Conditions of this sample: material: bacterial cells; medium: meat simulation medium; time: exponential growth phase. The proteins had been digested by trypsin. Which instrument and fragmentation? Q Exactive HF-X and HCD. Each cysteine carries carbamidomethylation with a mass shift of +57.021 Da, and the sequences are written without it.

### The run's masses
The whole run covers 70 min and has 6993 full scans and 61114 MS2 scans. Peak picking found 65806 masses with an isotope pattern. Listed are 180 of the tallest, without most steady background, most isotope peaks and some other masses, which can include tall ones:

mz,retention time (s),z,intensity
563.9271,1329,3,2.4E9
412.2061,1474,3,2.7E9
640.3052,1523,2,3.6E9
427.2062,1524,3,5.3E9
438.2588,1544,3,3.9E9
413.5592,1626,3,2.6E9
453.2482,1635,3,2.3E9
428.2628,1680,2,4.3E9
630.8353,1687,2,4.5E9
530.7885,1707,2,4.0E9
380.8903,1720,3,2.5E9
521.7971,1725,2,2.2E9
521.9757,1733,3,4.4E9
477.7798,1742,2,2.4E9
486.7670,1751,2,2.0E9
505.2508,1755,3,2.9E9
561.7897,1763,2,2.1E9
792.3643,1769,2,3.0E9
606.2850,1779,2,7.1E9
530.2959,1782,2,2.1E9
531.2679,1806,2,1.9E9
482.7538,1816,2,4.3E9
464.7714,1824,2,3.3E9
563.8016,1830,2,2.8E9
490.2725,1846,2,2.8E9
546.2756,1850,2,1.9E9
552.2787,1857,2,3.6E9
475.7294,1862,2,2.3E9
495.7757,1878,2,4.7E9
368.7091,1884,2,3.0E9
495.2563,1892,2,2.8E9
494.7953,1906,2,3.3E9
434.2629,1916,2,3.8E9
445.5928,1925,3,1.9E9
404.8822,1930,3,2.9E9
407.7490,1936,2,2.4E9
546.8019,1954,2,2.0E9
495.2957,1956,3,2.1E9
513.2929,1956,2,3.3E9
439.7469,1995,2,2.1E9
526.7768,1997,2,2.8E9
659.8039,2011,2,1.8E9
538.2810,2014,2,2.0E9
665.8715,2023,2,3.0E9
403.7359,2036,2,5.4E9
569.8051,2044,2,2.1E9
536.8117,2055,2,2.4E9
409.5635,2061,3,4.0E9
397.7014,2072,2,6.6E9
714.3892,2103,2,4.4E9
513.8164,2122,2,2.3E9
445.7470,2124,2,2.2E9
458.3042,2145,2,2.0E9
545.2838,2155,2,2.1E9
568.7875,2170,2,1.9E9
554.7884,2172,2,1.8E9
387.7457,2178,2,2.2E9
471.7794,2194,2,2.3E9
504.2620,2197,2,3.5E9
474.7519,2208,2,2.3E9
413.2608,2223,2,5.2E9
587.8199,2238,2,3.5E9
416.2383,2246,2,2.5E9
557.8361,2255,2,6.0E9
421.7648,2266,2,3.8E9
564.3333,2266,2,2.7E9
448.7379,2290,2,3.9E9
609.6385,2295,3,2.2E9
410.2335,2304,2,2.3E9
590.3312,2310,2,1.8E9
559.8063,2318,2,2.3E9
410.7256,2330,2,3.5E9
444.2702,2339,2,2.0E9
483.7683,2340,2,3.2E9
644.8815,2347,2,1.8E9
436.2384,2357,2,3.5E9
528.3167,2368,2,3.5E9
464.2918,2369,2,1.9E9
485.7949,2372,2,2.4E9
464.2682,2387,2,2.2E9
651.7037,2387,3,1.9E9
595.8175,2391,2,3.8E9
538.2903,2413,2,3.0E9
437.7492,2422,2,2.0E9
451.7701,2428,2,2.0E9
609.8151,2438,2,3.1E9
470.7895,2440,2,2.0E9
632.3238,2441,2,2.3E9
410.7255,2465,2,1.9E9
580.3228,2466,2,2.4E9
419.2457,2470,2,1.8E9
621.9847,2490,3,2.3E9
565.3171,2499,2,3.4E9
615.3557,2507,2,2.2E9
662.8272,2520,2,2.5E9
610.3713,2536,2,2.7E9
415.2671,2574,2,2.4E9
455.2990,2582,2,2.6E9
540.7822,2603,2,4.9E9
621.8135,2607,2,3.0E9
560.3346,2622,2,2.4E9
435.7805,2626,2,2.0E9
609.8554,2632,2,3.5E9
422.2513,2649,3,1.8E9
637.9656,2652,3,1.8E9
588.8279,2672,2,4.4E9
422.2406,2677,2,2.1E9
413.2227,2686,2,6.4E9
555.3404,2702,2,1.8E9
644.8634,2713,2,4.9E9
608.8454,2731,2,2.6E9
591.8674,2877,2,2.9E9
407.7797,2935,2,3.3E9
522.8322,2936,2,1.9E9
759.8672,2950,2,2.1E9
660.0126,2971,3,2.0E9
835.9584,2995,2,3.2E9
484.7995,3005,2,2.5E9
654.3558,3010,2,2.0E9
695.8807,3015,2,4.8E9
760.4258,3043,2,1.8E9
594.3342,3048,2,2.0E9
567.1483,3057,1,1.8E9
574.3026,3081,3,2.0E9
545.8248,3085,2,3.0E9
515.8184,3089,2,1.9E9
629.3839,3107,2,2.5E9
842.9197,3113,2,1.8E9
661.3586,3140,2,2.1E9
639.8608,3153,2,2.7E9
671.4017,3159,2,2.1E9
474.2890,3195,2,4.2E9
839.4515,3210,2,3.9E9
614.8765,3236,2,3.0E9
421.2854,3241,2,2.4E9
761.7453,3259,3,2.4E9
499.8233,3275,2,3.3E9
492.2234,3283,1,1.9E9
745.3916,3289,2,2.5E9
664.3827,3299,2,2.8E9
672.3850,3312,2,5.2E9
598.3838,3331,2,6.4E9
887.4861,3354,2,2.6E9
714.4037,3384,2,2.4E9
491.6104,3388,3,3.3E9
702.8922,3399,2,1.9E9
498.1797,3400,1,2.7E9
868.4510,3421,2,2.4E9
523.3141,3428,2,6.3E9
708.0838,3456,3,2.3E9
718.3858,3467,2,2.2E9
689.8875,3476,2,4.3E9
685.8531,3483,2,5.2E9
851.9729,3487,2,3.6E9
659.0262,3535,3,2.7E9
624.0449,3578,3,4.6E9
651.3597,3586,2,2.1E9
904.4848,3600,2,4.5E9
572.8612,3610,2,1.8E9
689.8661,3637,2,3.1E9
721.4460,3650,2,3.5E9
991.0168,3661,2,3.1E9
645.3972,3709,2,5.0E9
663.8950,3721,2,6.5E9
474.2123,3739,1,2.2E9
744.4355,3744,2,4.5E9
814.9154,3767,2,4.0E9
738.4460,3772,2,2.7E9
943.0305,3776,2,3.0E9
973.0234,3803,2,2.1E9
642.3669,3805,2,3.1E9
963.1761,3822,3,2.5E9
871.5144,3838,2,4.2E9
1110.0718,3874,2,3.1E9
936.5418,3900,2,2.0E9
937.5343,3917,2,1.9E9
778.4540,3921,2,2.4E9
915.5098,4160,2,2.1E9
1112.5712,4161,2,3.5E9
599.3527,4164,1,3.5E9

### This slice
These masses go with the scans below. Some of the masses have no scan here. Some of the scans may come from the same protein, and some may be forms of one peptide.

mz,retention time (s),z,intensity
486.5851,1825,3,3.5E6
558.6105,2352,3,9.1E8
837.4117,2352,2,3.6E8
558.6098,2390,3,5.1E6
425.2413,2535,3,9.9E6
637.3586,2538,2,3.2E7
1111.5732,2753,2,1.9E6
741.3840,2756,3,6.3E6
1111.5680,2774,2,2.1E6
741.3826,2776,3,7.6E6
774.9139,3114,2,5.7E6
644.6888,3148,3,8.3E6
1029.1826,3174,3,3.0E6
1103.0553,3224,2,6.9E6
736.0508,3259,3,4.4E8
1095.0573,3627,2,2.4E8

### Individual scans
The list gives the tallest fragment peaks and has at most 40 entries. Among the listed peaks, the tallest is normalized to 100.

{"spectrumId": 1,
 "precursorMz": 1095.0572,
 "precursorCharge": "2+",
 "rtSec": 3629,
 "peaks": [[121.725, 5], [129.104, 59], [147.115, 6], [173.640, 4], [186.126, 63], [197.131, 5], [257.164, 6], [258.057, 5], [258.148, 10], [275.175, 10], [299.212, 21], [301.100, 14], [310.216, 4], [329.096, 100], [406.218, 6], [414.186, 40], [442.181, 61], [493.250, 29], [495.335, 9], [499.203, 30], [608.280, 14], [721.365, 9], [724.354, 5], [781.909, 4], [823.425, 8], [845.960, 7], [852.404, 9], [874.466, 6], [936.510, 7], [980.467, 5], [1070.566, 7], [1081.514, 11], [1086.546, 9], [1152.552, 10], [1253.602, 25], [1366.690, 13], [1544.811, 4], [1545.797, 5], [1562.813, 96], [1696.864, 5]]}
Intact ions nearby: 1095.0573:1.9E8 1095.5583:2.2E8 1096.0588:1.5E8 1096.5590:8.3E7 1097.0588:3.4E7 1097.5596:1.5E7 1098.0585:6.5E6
Possible sequences: {"CN(-nh3)ALGKPVITATQMLDSMQK": "75%", "none of these": "25%"}
Protein: Pyruvate kinase (pyk, A0A2R8A0K1), if the peptide is right
Ions assigned: 329.096 -> b3, 1562.813 -> y14, 186.126 -> int(GK), 442.181 -> b4, 129.104 -> y1-18, 414.186 -> a4, 499.203 -> b5, 493.250 -> y4, 1253.602 -> y11, 299.212 -> int(LGK), 301.100 -> a3, 608.280 -> y5, 1366.690 -> y12, 1081.514 -> y9, 1152.552 -> y10, 275.175 -> y2, 258.148 -> y2-17, 852.404 -> y7, 721.365 -> y6, 1086.546 -> p-17^2, 823.425 -> b8, 845.960 -> y15^2, 936.510 -> b9, 406.218 -> y3, 874.466 -> y16^2, 257.164 -> y2-18, 147.115 -> y1, 724.354 -> b7, 1545.797 -> y14-17, 258.057 -> b2, 980.467 -> y8, 197.131 -> int(PV), 1696.864 -> b16, 781.909 -> y14^2, 1544.811 -> y14-18, 310.216 -> int(PVI)

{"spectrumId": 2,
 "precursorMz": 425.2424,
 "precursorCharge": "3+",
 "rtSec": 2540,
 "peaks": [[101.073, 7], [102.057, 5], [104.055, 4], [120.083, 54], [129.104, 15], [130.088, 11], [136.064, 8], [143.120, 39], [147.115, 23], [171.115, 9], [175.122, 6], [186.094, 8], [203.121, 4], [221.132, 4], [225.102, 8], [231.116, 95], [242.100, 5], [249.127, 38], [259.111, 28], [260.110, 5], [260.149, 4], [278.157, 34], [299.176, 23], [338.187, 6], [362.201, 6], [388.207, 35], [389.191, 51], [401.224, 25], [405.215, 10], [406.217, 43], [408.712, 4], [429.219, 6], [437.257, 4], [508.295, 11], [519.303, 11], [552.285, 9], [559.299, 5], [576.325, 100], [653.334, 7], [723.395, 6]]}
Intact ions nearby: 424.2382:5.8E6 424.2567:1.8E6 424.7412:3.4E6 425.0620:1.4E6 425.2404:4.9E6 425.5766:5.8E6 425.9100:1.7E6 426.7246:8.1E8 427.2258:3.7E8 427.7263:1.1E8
Possible sequences: {"SHIVAITFTER": "90%"}
Protein: Pyruvate kinase (pyk, A0A2R8A0K1)
Ions assigned: 120.083 -> imm. F, 508.295 -> b5, 405.215 -> y3, 552.285 -> y4, 225.102 -> b2, 653.334 -> y5, 338.187 -> b3, 175.122 -> y1, 102.057 -> imm. E, 437.257 -> b4

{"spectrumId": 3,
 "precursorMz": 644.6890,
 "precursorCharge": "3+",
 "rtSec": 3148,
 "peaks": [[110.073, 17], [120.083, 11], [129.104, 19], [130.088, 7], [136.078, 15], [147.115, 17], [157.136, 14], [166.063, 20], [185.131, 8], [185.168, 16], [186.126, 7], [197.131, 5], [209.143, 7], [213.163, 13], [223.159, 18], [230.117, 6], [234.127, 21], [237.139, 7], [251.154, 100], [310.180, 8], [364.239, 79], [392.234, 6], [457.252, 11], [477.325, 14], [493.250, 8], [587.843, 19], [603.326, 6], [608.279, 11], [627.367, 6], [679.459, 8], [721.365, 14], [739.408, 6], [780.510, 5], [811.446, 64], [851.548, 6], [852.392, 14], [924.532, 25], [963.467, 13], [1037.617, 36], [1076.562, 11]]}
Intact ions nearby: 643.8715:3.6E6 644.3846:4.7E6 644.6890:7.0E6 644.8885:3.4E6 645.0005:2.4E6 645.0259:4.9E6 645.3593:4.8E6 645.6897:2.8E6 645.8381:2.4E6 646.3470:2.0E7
Possible sequences: {"ALGKPVITATQMLDSMQK": "99%"}
Protein: Pyruvate kinase (pyk, A0A2R8A0K1)
Ions assigned: 129.104 -> y1-18, 147.115 -> y1, 721.365 -> y6, 157.136 -> a2, 608.279 -> y5, 185.131 -> b2, 493.250 -> y4, 679.459 -> b7, 130.088 -> y1-17, 851.548 -> b9, 780.510 -> b8

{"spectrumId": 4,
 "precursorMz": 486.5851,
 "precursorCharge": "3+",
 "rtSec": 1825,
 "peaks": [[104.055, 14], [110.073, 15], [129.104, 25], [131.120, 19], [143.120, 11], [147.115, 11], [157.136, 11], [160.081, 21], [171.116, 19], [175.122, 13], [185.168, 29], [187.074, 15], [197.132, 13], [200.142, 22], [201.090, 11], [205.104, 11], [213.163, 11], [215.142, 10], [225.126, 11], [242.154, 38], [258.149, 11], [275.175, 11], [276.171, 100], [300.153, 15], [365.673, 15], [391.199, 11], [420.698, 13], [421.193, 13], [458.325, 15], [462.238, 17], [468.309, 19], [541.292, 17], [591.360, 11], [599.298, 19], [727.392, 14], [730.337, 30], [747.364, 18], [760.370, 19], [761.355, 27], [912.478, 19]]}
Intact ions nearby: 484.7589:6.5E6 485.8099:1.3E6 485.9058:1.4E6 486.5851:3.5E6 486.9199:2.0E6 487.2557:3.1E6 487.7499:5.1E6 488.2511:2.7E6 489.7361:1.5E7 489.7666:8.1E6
Possible sequences: {"MTEAIGQSVGHTAR": "50%", "none of these": "50%"}
Protein: Pyruvate kinase (pyk, A0A2R8A0K1), if the peptide is right
Ions assigned: 912.478 -> y9, 541.292 -> y5, 110.073 -> imm. H, 104.055 -> imm. M, 727.392 -> y7, 175.122 -> y1, 205.104 -> a2

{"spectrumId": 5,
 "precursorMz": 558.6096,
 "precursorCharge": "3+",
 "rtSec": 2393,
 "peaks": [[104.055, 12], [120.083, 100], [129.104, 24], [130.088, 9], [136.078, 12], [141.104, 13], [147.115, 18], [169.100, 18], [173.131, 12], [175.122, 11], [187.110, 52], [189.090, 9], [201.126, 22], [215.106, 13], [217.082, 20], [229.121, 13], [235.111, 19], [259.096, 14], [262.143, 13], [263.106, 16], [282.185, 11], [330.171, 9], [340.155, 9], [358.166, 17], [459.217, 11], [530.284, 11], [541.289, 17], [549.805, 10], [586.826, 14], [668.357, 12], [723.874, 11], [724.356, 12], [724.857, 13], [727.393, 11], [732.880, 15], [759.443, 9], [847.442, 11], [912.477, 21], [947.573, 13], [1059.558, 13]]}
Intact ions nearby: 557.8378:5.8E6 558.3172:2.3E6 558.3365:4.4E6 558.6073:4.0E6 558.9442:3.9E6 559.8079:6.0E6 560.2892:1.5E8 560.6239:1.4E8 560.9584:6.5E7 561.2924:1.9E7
Possible sequences: {"TDMTEAIGQSVGHTAR": "90%"}
Protein: Pyruvate kinase (pyk, A0A2R8A0K1)
Ions assigned: 912.477 -> y9, 217.082 -> b2, 541.289 -> y5, 262.143 -> y5-18^2, 104.055 -> imm. M, 727.393 -> y7, 175.122 -> y1, 189.090 -> a2

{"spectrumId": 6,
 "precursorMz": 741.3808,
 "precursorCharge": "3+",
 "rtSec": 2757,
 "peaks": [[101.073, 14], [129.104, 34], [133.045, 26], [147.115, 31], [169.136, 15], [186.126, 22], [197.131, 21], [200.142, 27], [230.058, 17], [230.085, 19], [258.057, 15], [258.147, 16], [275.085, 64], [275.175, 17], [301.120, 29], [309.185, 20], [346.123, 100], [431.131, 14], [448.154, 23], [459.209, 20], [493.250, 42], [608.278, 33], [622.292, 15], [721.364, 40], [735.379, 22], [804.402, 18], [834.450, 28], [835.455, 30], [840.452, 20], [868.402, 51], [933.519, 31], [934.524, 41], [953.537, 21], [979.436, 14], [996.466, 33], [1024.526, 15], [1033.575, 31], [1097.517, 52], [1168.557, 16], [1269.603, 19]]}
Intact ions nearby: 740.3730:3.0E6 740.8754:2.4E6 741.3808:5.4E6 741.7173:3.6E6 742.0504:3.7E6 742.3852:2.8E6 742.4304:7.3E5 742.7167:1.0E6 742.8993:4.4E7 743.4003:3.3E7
Compared with scan 3, this peptide measures about 290.08 Da heavier. Shared peaks include that scan's y1, y4, y5 and y6.
Possible sequences: {"CNALGKPVITATQM(ox)LDSMQK": "99%"}
Protein: Pyruvate kinase (pyk, A0A2R8A0K1)
Ions assigned: 346.123 -> b3, 275.085 -> b2, 1097.517 -> y9, 868.402 -> y7, 493.250 -> y4, 721.364 -> y6, 129.104 -> y1-18, 608.278 -> y5, 996.466 -> y8, 147.115 -> y1, 133.045 -> a1, 186.126 -> int(GK), 735.379 -> p-18^3, 953.537 -> b9, 197.131 -> int(PV), 459.209 -> b4, 840.452 -> b8, 1269.603 -> y11, 804.402 -> y7-64, 275.175 -> y2, 258.147 -> y2-17, 1168.557 -> y10, 169.136 -> int(PV-28), 258.057 -> b2-17, 101.073 -> imm. Q, 979.436 -> y8-17

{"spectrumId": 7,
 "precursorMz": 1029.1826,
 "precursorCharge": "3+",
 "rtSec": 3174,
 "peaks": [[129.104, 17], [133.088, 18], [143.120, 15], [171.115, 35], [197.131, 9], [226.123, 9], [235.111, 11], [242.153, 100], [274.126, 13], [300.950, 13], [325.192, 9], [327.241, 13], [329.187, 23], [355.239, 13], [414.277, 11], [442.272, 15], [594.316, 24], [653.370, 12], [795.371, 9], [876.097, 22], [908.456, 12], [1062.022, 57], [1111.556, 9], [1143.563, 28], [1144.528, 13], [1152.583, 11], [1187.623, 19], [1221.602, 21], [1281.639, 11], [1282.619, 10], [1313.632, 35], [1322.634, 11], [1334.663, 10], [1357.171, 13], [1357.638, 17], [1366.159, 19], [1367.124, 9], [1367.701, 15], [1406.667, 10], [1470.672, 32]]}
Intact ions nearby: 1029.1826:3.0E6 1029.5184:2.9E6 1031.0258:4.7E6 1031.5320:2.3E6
Possible sequences: {"GLALSW(ox)GVYPQVAEKPSSTDDM(ox)FNLATR": "40%", "none of these": "60%"}
Protein: Pyruvate kinase (pyk, A0A2R8A0K1), if the peptide is right
Ions assigned: 242.153 -> b3, 1062.022 -> y19^2, 1313.632 -> b24^2, 171.115 -> b2, 1470.672 -> y13, 1143.563 -> y20^2, 329.187 -> int(AEK), 1221.602 -> y22^2, 1366.159 -> y24^2, 1357.638 -> y24-17^2, 143.120 -> a2, 442.272 -> b5, 327.241 -> a4, 355.239 -> b4, 653.370 -> int(PQVAEK), 414.277 -> a5, 1322.634 -> y23^2, 1406.667 -> y13-64, 325.192 -> int(PQV), 1111.556 -> y20-64^2, 226.123 -> int(PQ)

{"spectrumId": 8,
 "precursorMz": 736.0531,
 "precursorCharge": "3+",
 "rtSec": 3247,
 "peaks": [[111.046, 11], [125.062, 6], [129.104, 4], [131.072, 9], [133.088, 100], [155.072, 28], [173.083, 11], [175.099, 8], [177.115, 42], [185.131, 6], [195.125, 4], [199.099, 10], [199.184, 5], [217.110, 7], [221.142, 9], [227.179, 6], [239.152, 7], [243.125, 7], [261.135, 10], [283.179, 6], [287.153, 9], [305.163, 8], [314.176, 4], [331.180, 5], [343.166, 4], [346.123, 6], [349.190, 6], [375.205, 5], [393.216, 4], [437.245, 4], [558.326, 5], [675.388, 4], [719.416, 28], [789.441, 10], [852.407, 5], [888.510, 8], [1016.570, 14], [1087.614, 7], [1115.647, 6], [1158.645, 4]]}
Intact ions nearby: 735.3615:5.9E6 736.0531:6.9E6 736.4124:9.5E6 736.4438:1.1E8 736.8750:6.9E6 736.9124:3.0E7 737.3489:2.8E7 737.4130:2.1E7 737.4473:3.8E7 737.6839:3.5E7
Possible sequences: {"CNALGKPVITATQMLDSMQK": "60%", "none of these": "40%"}
Protein: Pyruvate kinase (pyk, A0A2R8A0K1), if the peptide is right
Ions assigned: 346.123 -> b3, 852.407 -> y7

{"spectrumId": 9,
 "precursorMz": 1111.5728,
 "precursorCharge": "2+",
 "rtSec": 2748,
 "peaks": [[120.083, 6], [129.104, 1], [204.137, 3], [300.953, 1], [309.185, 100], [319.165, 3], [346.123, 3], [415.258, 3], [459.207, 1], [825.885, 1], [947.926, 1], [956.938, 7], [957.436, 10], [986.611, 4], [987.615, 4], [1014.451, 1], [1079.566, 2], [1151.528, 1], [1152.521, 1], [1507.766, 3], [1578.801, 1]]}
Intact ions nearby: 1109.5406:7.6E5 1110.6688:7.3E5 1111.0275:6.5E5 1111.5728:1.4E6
Possible sequences: {"CNALGKPVITATQM(ox)LDSMQK": "30%", "CNALGKPVITATQMLDSM(ox)QK": "30%", "none of these": "40%"}
Same sequence; the site is what is uncertain.
Protein: Pyruvate kinase (pyk, A0A2R8A0K1), if the peptide is right
Ions assigned for the first candidate: 346.123 -> b3, 1152.521 -> y10-17 M+1, 1151.528 -> y10-17, 1578.801 -> y14, 459.207 -> b4, 129.104 -> y1-18

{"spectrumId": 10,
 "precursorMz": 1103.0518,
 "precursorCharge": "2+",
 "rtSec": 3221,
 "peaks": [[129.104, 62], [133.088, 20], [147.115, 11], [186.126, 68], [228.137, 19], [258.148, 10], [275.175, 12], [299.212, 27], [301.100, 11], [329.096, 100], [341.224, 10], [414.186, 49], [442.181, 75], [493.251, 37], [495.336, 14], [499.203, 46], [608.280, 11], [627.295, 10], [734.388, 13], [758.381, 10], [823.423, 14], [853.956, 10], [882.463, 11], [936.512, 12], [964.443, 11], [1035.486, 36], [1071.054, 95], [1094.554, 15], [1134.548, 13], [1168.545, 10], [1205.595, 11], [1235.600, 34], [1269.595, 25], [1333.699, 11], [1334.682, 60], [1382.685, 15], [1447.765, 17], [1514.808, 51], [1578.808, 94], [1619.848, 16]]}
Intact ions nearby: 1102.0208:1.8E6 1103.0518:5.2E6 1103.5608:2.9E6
Relative to scan 6, the neutral mass is about 17.03 Da lighter. Recurring here: scan 6's y1, y2, y4, y5, y10 and y11. Moved by the same mass: that scan's b3 to 329.096, b4 to 442.181, b8 to 823.423, b9 to 936.512.
Possible sequences: {"CN(-nh3)ALGKPVITATQM(ox)LDSMQK": "75%", "none of these": "25%"}
Protein: Pyruvate kinase (pyk, A0A2R8A0K1), if the peptide is right
Ions assigned: 329.096 -> b3, 1071.054 -> p-64^2, 1578.808 -> y14, 442.181 -> b4, 186.126 -> int(GK), 129.104 -> y1-18, 1514.808 -> y14-64, 414.186 -> a4, 499.203 -> b5, 493.251 -> y4, 299.212 -> int(LGK), 1269.595 -> y11, 1382.685 -> y12, 823.423 -> b8, 275.175 -> y2, 936.512 -> b9, 1205.595 -> y11-64, 147.115 -> y1, 301.100 -> a3, 608.280 -> y5, 882.463 -> y16^2, 1168.545 -> y10, 627.295 -> b6, 258.148 -> y2-17, 853.956 -> y15^2

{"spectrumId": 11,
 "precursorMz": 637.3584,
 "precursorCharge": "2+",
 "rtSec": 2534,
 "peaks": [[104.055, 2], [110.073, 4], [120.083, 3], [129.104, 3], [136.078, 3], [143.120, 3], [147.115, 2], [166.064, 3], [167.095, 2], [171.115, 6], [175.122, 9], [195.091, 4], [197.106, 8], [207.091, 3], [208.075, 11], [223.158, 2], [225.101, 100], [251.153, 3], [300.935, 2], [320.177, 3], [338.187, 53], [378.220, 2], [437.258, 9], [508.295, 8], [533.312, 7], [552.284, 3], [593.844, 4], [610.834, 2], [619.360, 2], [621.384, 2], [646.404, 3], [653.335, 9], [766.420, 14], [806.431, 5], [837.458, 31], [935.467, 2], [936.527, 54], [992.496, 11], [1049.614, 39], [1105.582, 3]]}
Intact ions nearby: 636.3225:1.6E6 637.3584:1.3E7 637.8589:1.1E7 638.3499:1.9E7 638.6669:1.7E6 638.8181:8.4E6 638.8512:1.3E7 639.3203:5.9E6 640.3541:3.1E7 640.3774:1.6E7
Same neutral mass as scan 2, at another charge and at about the same time. Recurring here: that scan's b2, b3, b4, b5, y1, y4 and y5.
Possible sequences: {"SHIVAITFTER": "99%"}
Protein: Pyruvate kinase (pyk, A0A2R8A0K1)
Ions assigned: 225.101 -> b2, 936.527 -> y8, 338.187 -> b3, 1049.614 -> y9, 837.458 -> y7, 766.420 -> y6, 437.258 -> b4, 653.335 -> y5, 175.122 -> y1, 197.106 -> a2, 508.295 -> b5, 110.073 -> imm. H, 593.844 -> y10^2, 120.083 -> imm. F, 320.177 -> b3-18, 207.091 -> b2-18, 251.153 -> int(HI), 552.284 -> y4, 223.158 -> int(HI-28), 621.384 -> b6
Likely also present: VALGECIGTTVR (2+), giving 171.115 -> b2, 533.312 -> y5, 806.431 -> y7, 992.496 -> y9, 1105.582 -> y10

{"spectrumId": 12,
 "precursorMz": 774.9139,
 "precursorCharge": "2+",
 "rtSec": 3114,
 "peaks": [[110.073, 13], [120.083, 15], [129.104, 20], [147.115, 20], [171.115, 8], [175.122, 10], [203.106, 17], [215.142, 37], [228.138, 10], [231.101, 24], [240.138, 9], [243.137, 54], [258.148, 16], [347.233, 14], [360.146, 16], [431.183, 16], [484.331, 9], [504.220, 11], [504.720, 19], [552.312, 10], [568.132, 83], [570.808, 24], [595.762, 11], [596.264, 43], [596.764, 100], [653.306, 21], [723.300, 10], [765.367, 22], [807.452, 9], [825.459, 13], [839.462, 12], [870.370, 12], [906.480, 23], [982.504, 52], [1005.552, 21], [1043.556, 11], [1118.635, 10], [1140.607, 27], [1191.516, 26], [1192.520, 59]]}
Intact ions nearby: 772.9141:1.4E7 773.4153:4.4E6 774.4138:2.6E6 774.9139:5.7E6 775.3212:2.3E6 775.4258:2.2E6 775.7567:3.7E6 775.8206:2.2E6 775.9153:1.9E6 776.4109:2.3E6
Possible sequences: {"TEEALVNQDAFALK": "90%"}
Protein: Pyruvate kinase (pyk, A0A2R8A0K1)
Ions assigned: 231.101 -> b2, 906.480 -> y8, 1005.552 -> y9, 129.104 -> y1-18, 147.115 -> y1, 203.106 -> a2, 431.183 -> b4, 360.146 -> b3, 120.083 -> imm. F, 1118.635 -> y10
Likely also present: EKSPGAVVGIASSPGFSSIYIEK (3+), giving 258.148 -> b2, 552.312 -> y4, 825.459 -> b9, 839.462 -> y7, 1043.556 -> y9, 1140.607 -> y10

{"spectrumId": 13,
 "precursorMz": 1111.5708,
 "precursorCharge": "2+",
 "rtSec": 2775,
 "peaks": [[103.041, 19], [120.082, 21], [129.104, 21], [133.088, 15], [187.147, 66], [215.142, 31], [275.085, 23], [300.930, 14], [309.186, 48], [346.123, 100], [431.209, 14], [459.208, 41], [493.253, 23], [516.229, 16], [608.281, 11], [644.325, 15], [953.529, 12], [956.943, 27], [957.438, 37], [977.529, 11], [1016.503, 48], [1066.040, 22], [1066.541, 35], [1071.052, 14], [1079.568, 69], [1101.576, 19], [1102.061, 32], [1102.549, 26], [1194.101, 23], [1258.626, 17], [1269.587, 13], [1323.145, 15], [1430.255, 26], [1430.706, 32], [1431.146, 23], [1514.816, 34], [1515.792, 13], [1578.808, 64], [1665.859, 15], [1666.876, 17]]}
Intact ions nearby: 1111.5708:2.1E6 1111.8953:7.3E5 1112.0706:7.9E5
Same neutral mass as scan 6, in a different charge state and at about the same time. Shared peaks include scan 6's b2, b3, b4, b9, y4, y5 and y11.
Possible sequences: {"CNALGKPVITATQM(ox)LDSMQK": "90%"}
Protein: Pyruvate kinase (pyk, A0A2R8A0K1)
Ions assigned: 346.123 -> b3, 1079.568 -> p-64^2, 1578.808 -> y14, 459.208 -> b4, 1514.816 -> y14-64, 1102.549 -> p-18^2, 275.085 -> b2, 493.253 -> y4, 129.104 -> y1-18, 516.229 -> b5, 644.325 -> b6, 431.209 -> a4, 1269.587 -> y11, 953.529 -> b9, 608.281 -> y5

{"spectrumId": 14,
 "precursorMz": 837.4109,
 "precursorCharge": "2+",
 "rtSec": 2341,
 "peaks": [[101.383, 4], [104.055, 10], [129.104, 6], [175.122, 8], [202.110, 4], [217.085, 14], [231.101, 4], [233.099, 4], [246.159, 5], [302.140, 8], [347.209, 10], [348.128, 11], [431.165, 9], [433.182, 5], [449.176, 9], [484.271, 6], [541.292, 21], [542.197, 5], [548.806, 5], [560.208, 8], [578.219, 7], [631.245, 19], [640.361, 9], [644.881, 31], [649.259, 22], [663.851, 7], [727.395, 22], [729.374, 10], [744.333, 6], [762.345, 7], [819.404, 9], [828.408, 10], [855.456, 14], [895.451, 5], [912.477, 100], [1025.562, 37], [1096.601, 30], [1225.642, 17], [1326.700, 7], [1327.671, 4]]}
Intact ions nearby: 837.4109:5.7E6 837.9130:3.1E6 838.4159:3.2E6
Same neutral mass as scan 5, at another charge. The peaks in common include scan 5's b2, y1, y5, y7 and y9.
Possible sequences: {"TDMTEAIGQSVGHTAR": "99%"}
Protein: Pyruvate kinase (pyk, A0A2R8A0K1)
Ions assigned: 912.477 -> y9, 1025.562 -> y10, 1096.601 -> y11, 727.395 -> y7, 649.259 -> b6, 541.292 -> y5, 631.245 -> b6-18, 1225.642 -> y12, 855.456 -> y8, 217.085 -> b2, 348.128 -> b3, 729.374 -> y14^2, 347.209 -> y3, 828.408 -> p-18^2, 104.055 -> imm. M, 431.165 -> b4-18, 449.176 -> b4, 640.361 -> y6, 302.140 -> int(TEA), 560.208 -> b5-18, 175.122 -> y1, 1326.700 -> y13, 578.219 -> b5, 663.851 -> y13^2, 762.345 -> b7, 484.271 -> y4, 744.333 -> b7-18, 433.182 -> int(MTEA), 246.159 -> y2, 895.451 -> y9-17, 548.806 -> y11^2, 233.099 -> int(MT), 231.101 -> int(TE)

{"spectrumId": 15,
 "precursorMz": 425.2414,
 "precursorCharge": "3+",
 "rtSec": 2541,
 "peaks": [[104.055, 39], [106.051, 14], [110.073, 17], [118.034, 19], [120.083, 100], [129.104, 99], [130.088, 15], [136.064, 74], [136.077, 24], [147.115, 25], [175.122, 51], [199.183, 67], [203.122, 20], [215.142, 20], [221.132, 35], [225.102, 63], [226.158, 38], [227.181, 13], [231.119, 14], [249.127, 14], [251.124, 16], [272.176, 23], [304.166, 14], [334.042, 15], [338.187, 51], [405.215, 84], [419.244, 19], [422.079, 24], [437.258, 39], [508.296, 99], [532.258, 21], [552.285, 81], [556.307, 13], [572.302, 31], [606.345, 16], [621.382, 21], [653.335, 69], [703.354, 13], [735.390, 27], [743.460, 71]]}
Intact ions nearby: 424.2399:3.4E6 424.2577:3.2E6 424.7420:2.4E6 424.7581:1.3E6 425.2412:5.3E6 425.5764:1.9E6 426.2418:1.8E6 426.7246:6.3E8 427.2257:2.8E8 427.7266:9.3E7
The same neutral mass as scan 11, at another charge and at about the same time. Recurring here: scan 11's b2, b3, b4, b5, b6, y1, y4 and y5.
Possible sequences: {"SHIVAITFTER": "99%"}
Protein: Pyruvate kinase (pyk, A0A2R8A0K1)
Ions assigned: 120.083 -> imm. F, 508.296 -> b5, 405.215 -> y3, 552.285 -> y4, 653.335 -> y5, 225.102 -> b2, 338.187 -> b3, 175.122 -> y1, 437.258 -> b4, 221.132 -> int(TF-28), 621.382 -> b6, 215.142 -> int(IT), 419.244 -> b4-18, 110.073 -> imm. H, 304.166 -> y2, 249.127 -> int(TF)

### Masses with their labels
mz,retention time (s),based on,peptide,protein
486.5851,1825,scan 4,MTEAIGQSVGHTAR (uncertain),"pyk, if the peptide is right"
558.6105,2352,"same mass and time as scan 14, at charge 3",TDMTEAIGQSVGHTAR,pyk
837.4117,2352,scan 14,TDMTEAIGQSVGHTAR,pyk
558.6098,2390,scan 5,TDMTEAIGQSVGHTAR,pyk
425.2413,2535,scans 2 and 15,SHIVAITFTER,pyk
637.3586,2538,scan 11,SHIVAITFTER,pyk
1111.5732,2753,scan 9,CNALGKPVITATQM(ox)LDSMQK (only a guess),"pyk, if the peptide is right"
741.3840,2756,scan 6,CNALGKPVITATQM(ox)LDSMQK,pyk
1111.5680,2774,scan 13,CNALGKPVITATQM(ox)LDSMQK,pyk
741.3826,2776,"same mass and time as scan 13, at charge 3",CNALGKPVITATQM(ox)LDSMQK,pyk
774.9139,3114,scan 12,TEEALVNQDAFALK,pyk
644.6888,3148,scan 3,ALGKPVITATQMLDSMQK,pyk
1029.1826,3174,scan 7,GLALSW(ox)GVYPQVAEKPSSTDDM(ox)FNLATR (only a guess),"pyk, if the peptide is right"
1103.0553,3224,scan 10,CN(-nh3)ALGKPVITATQM(ox)LDSMQK (uncertain),"pyk, if the peptide is right"
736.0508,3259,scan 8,CNALGKPVITATQMLDSMQK (uncertain),"pyk, if the peptide is right"
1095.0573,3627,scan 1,CN(-nh3)ALGKPVITATQMLDSMQK (uncertain),"pyk, if the peptide is right"

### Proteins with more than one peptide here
- Scans 2, 3, 5, 6, 11, 12, 13, 14 and 15: 5 peptides of Pyruvate kinase (pyk, A0A2R8A0K1). These scans cover residues 267-286, 335-348, 353-368 and 395-405 of its 585 residues. Scans 1, 4, 7, 8, 9 and 10 may belong here too.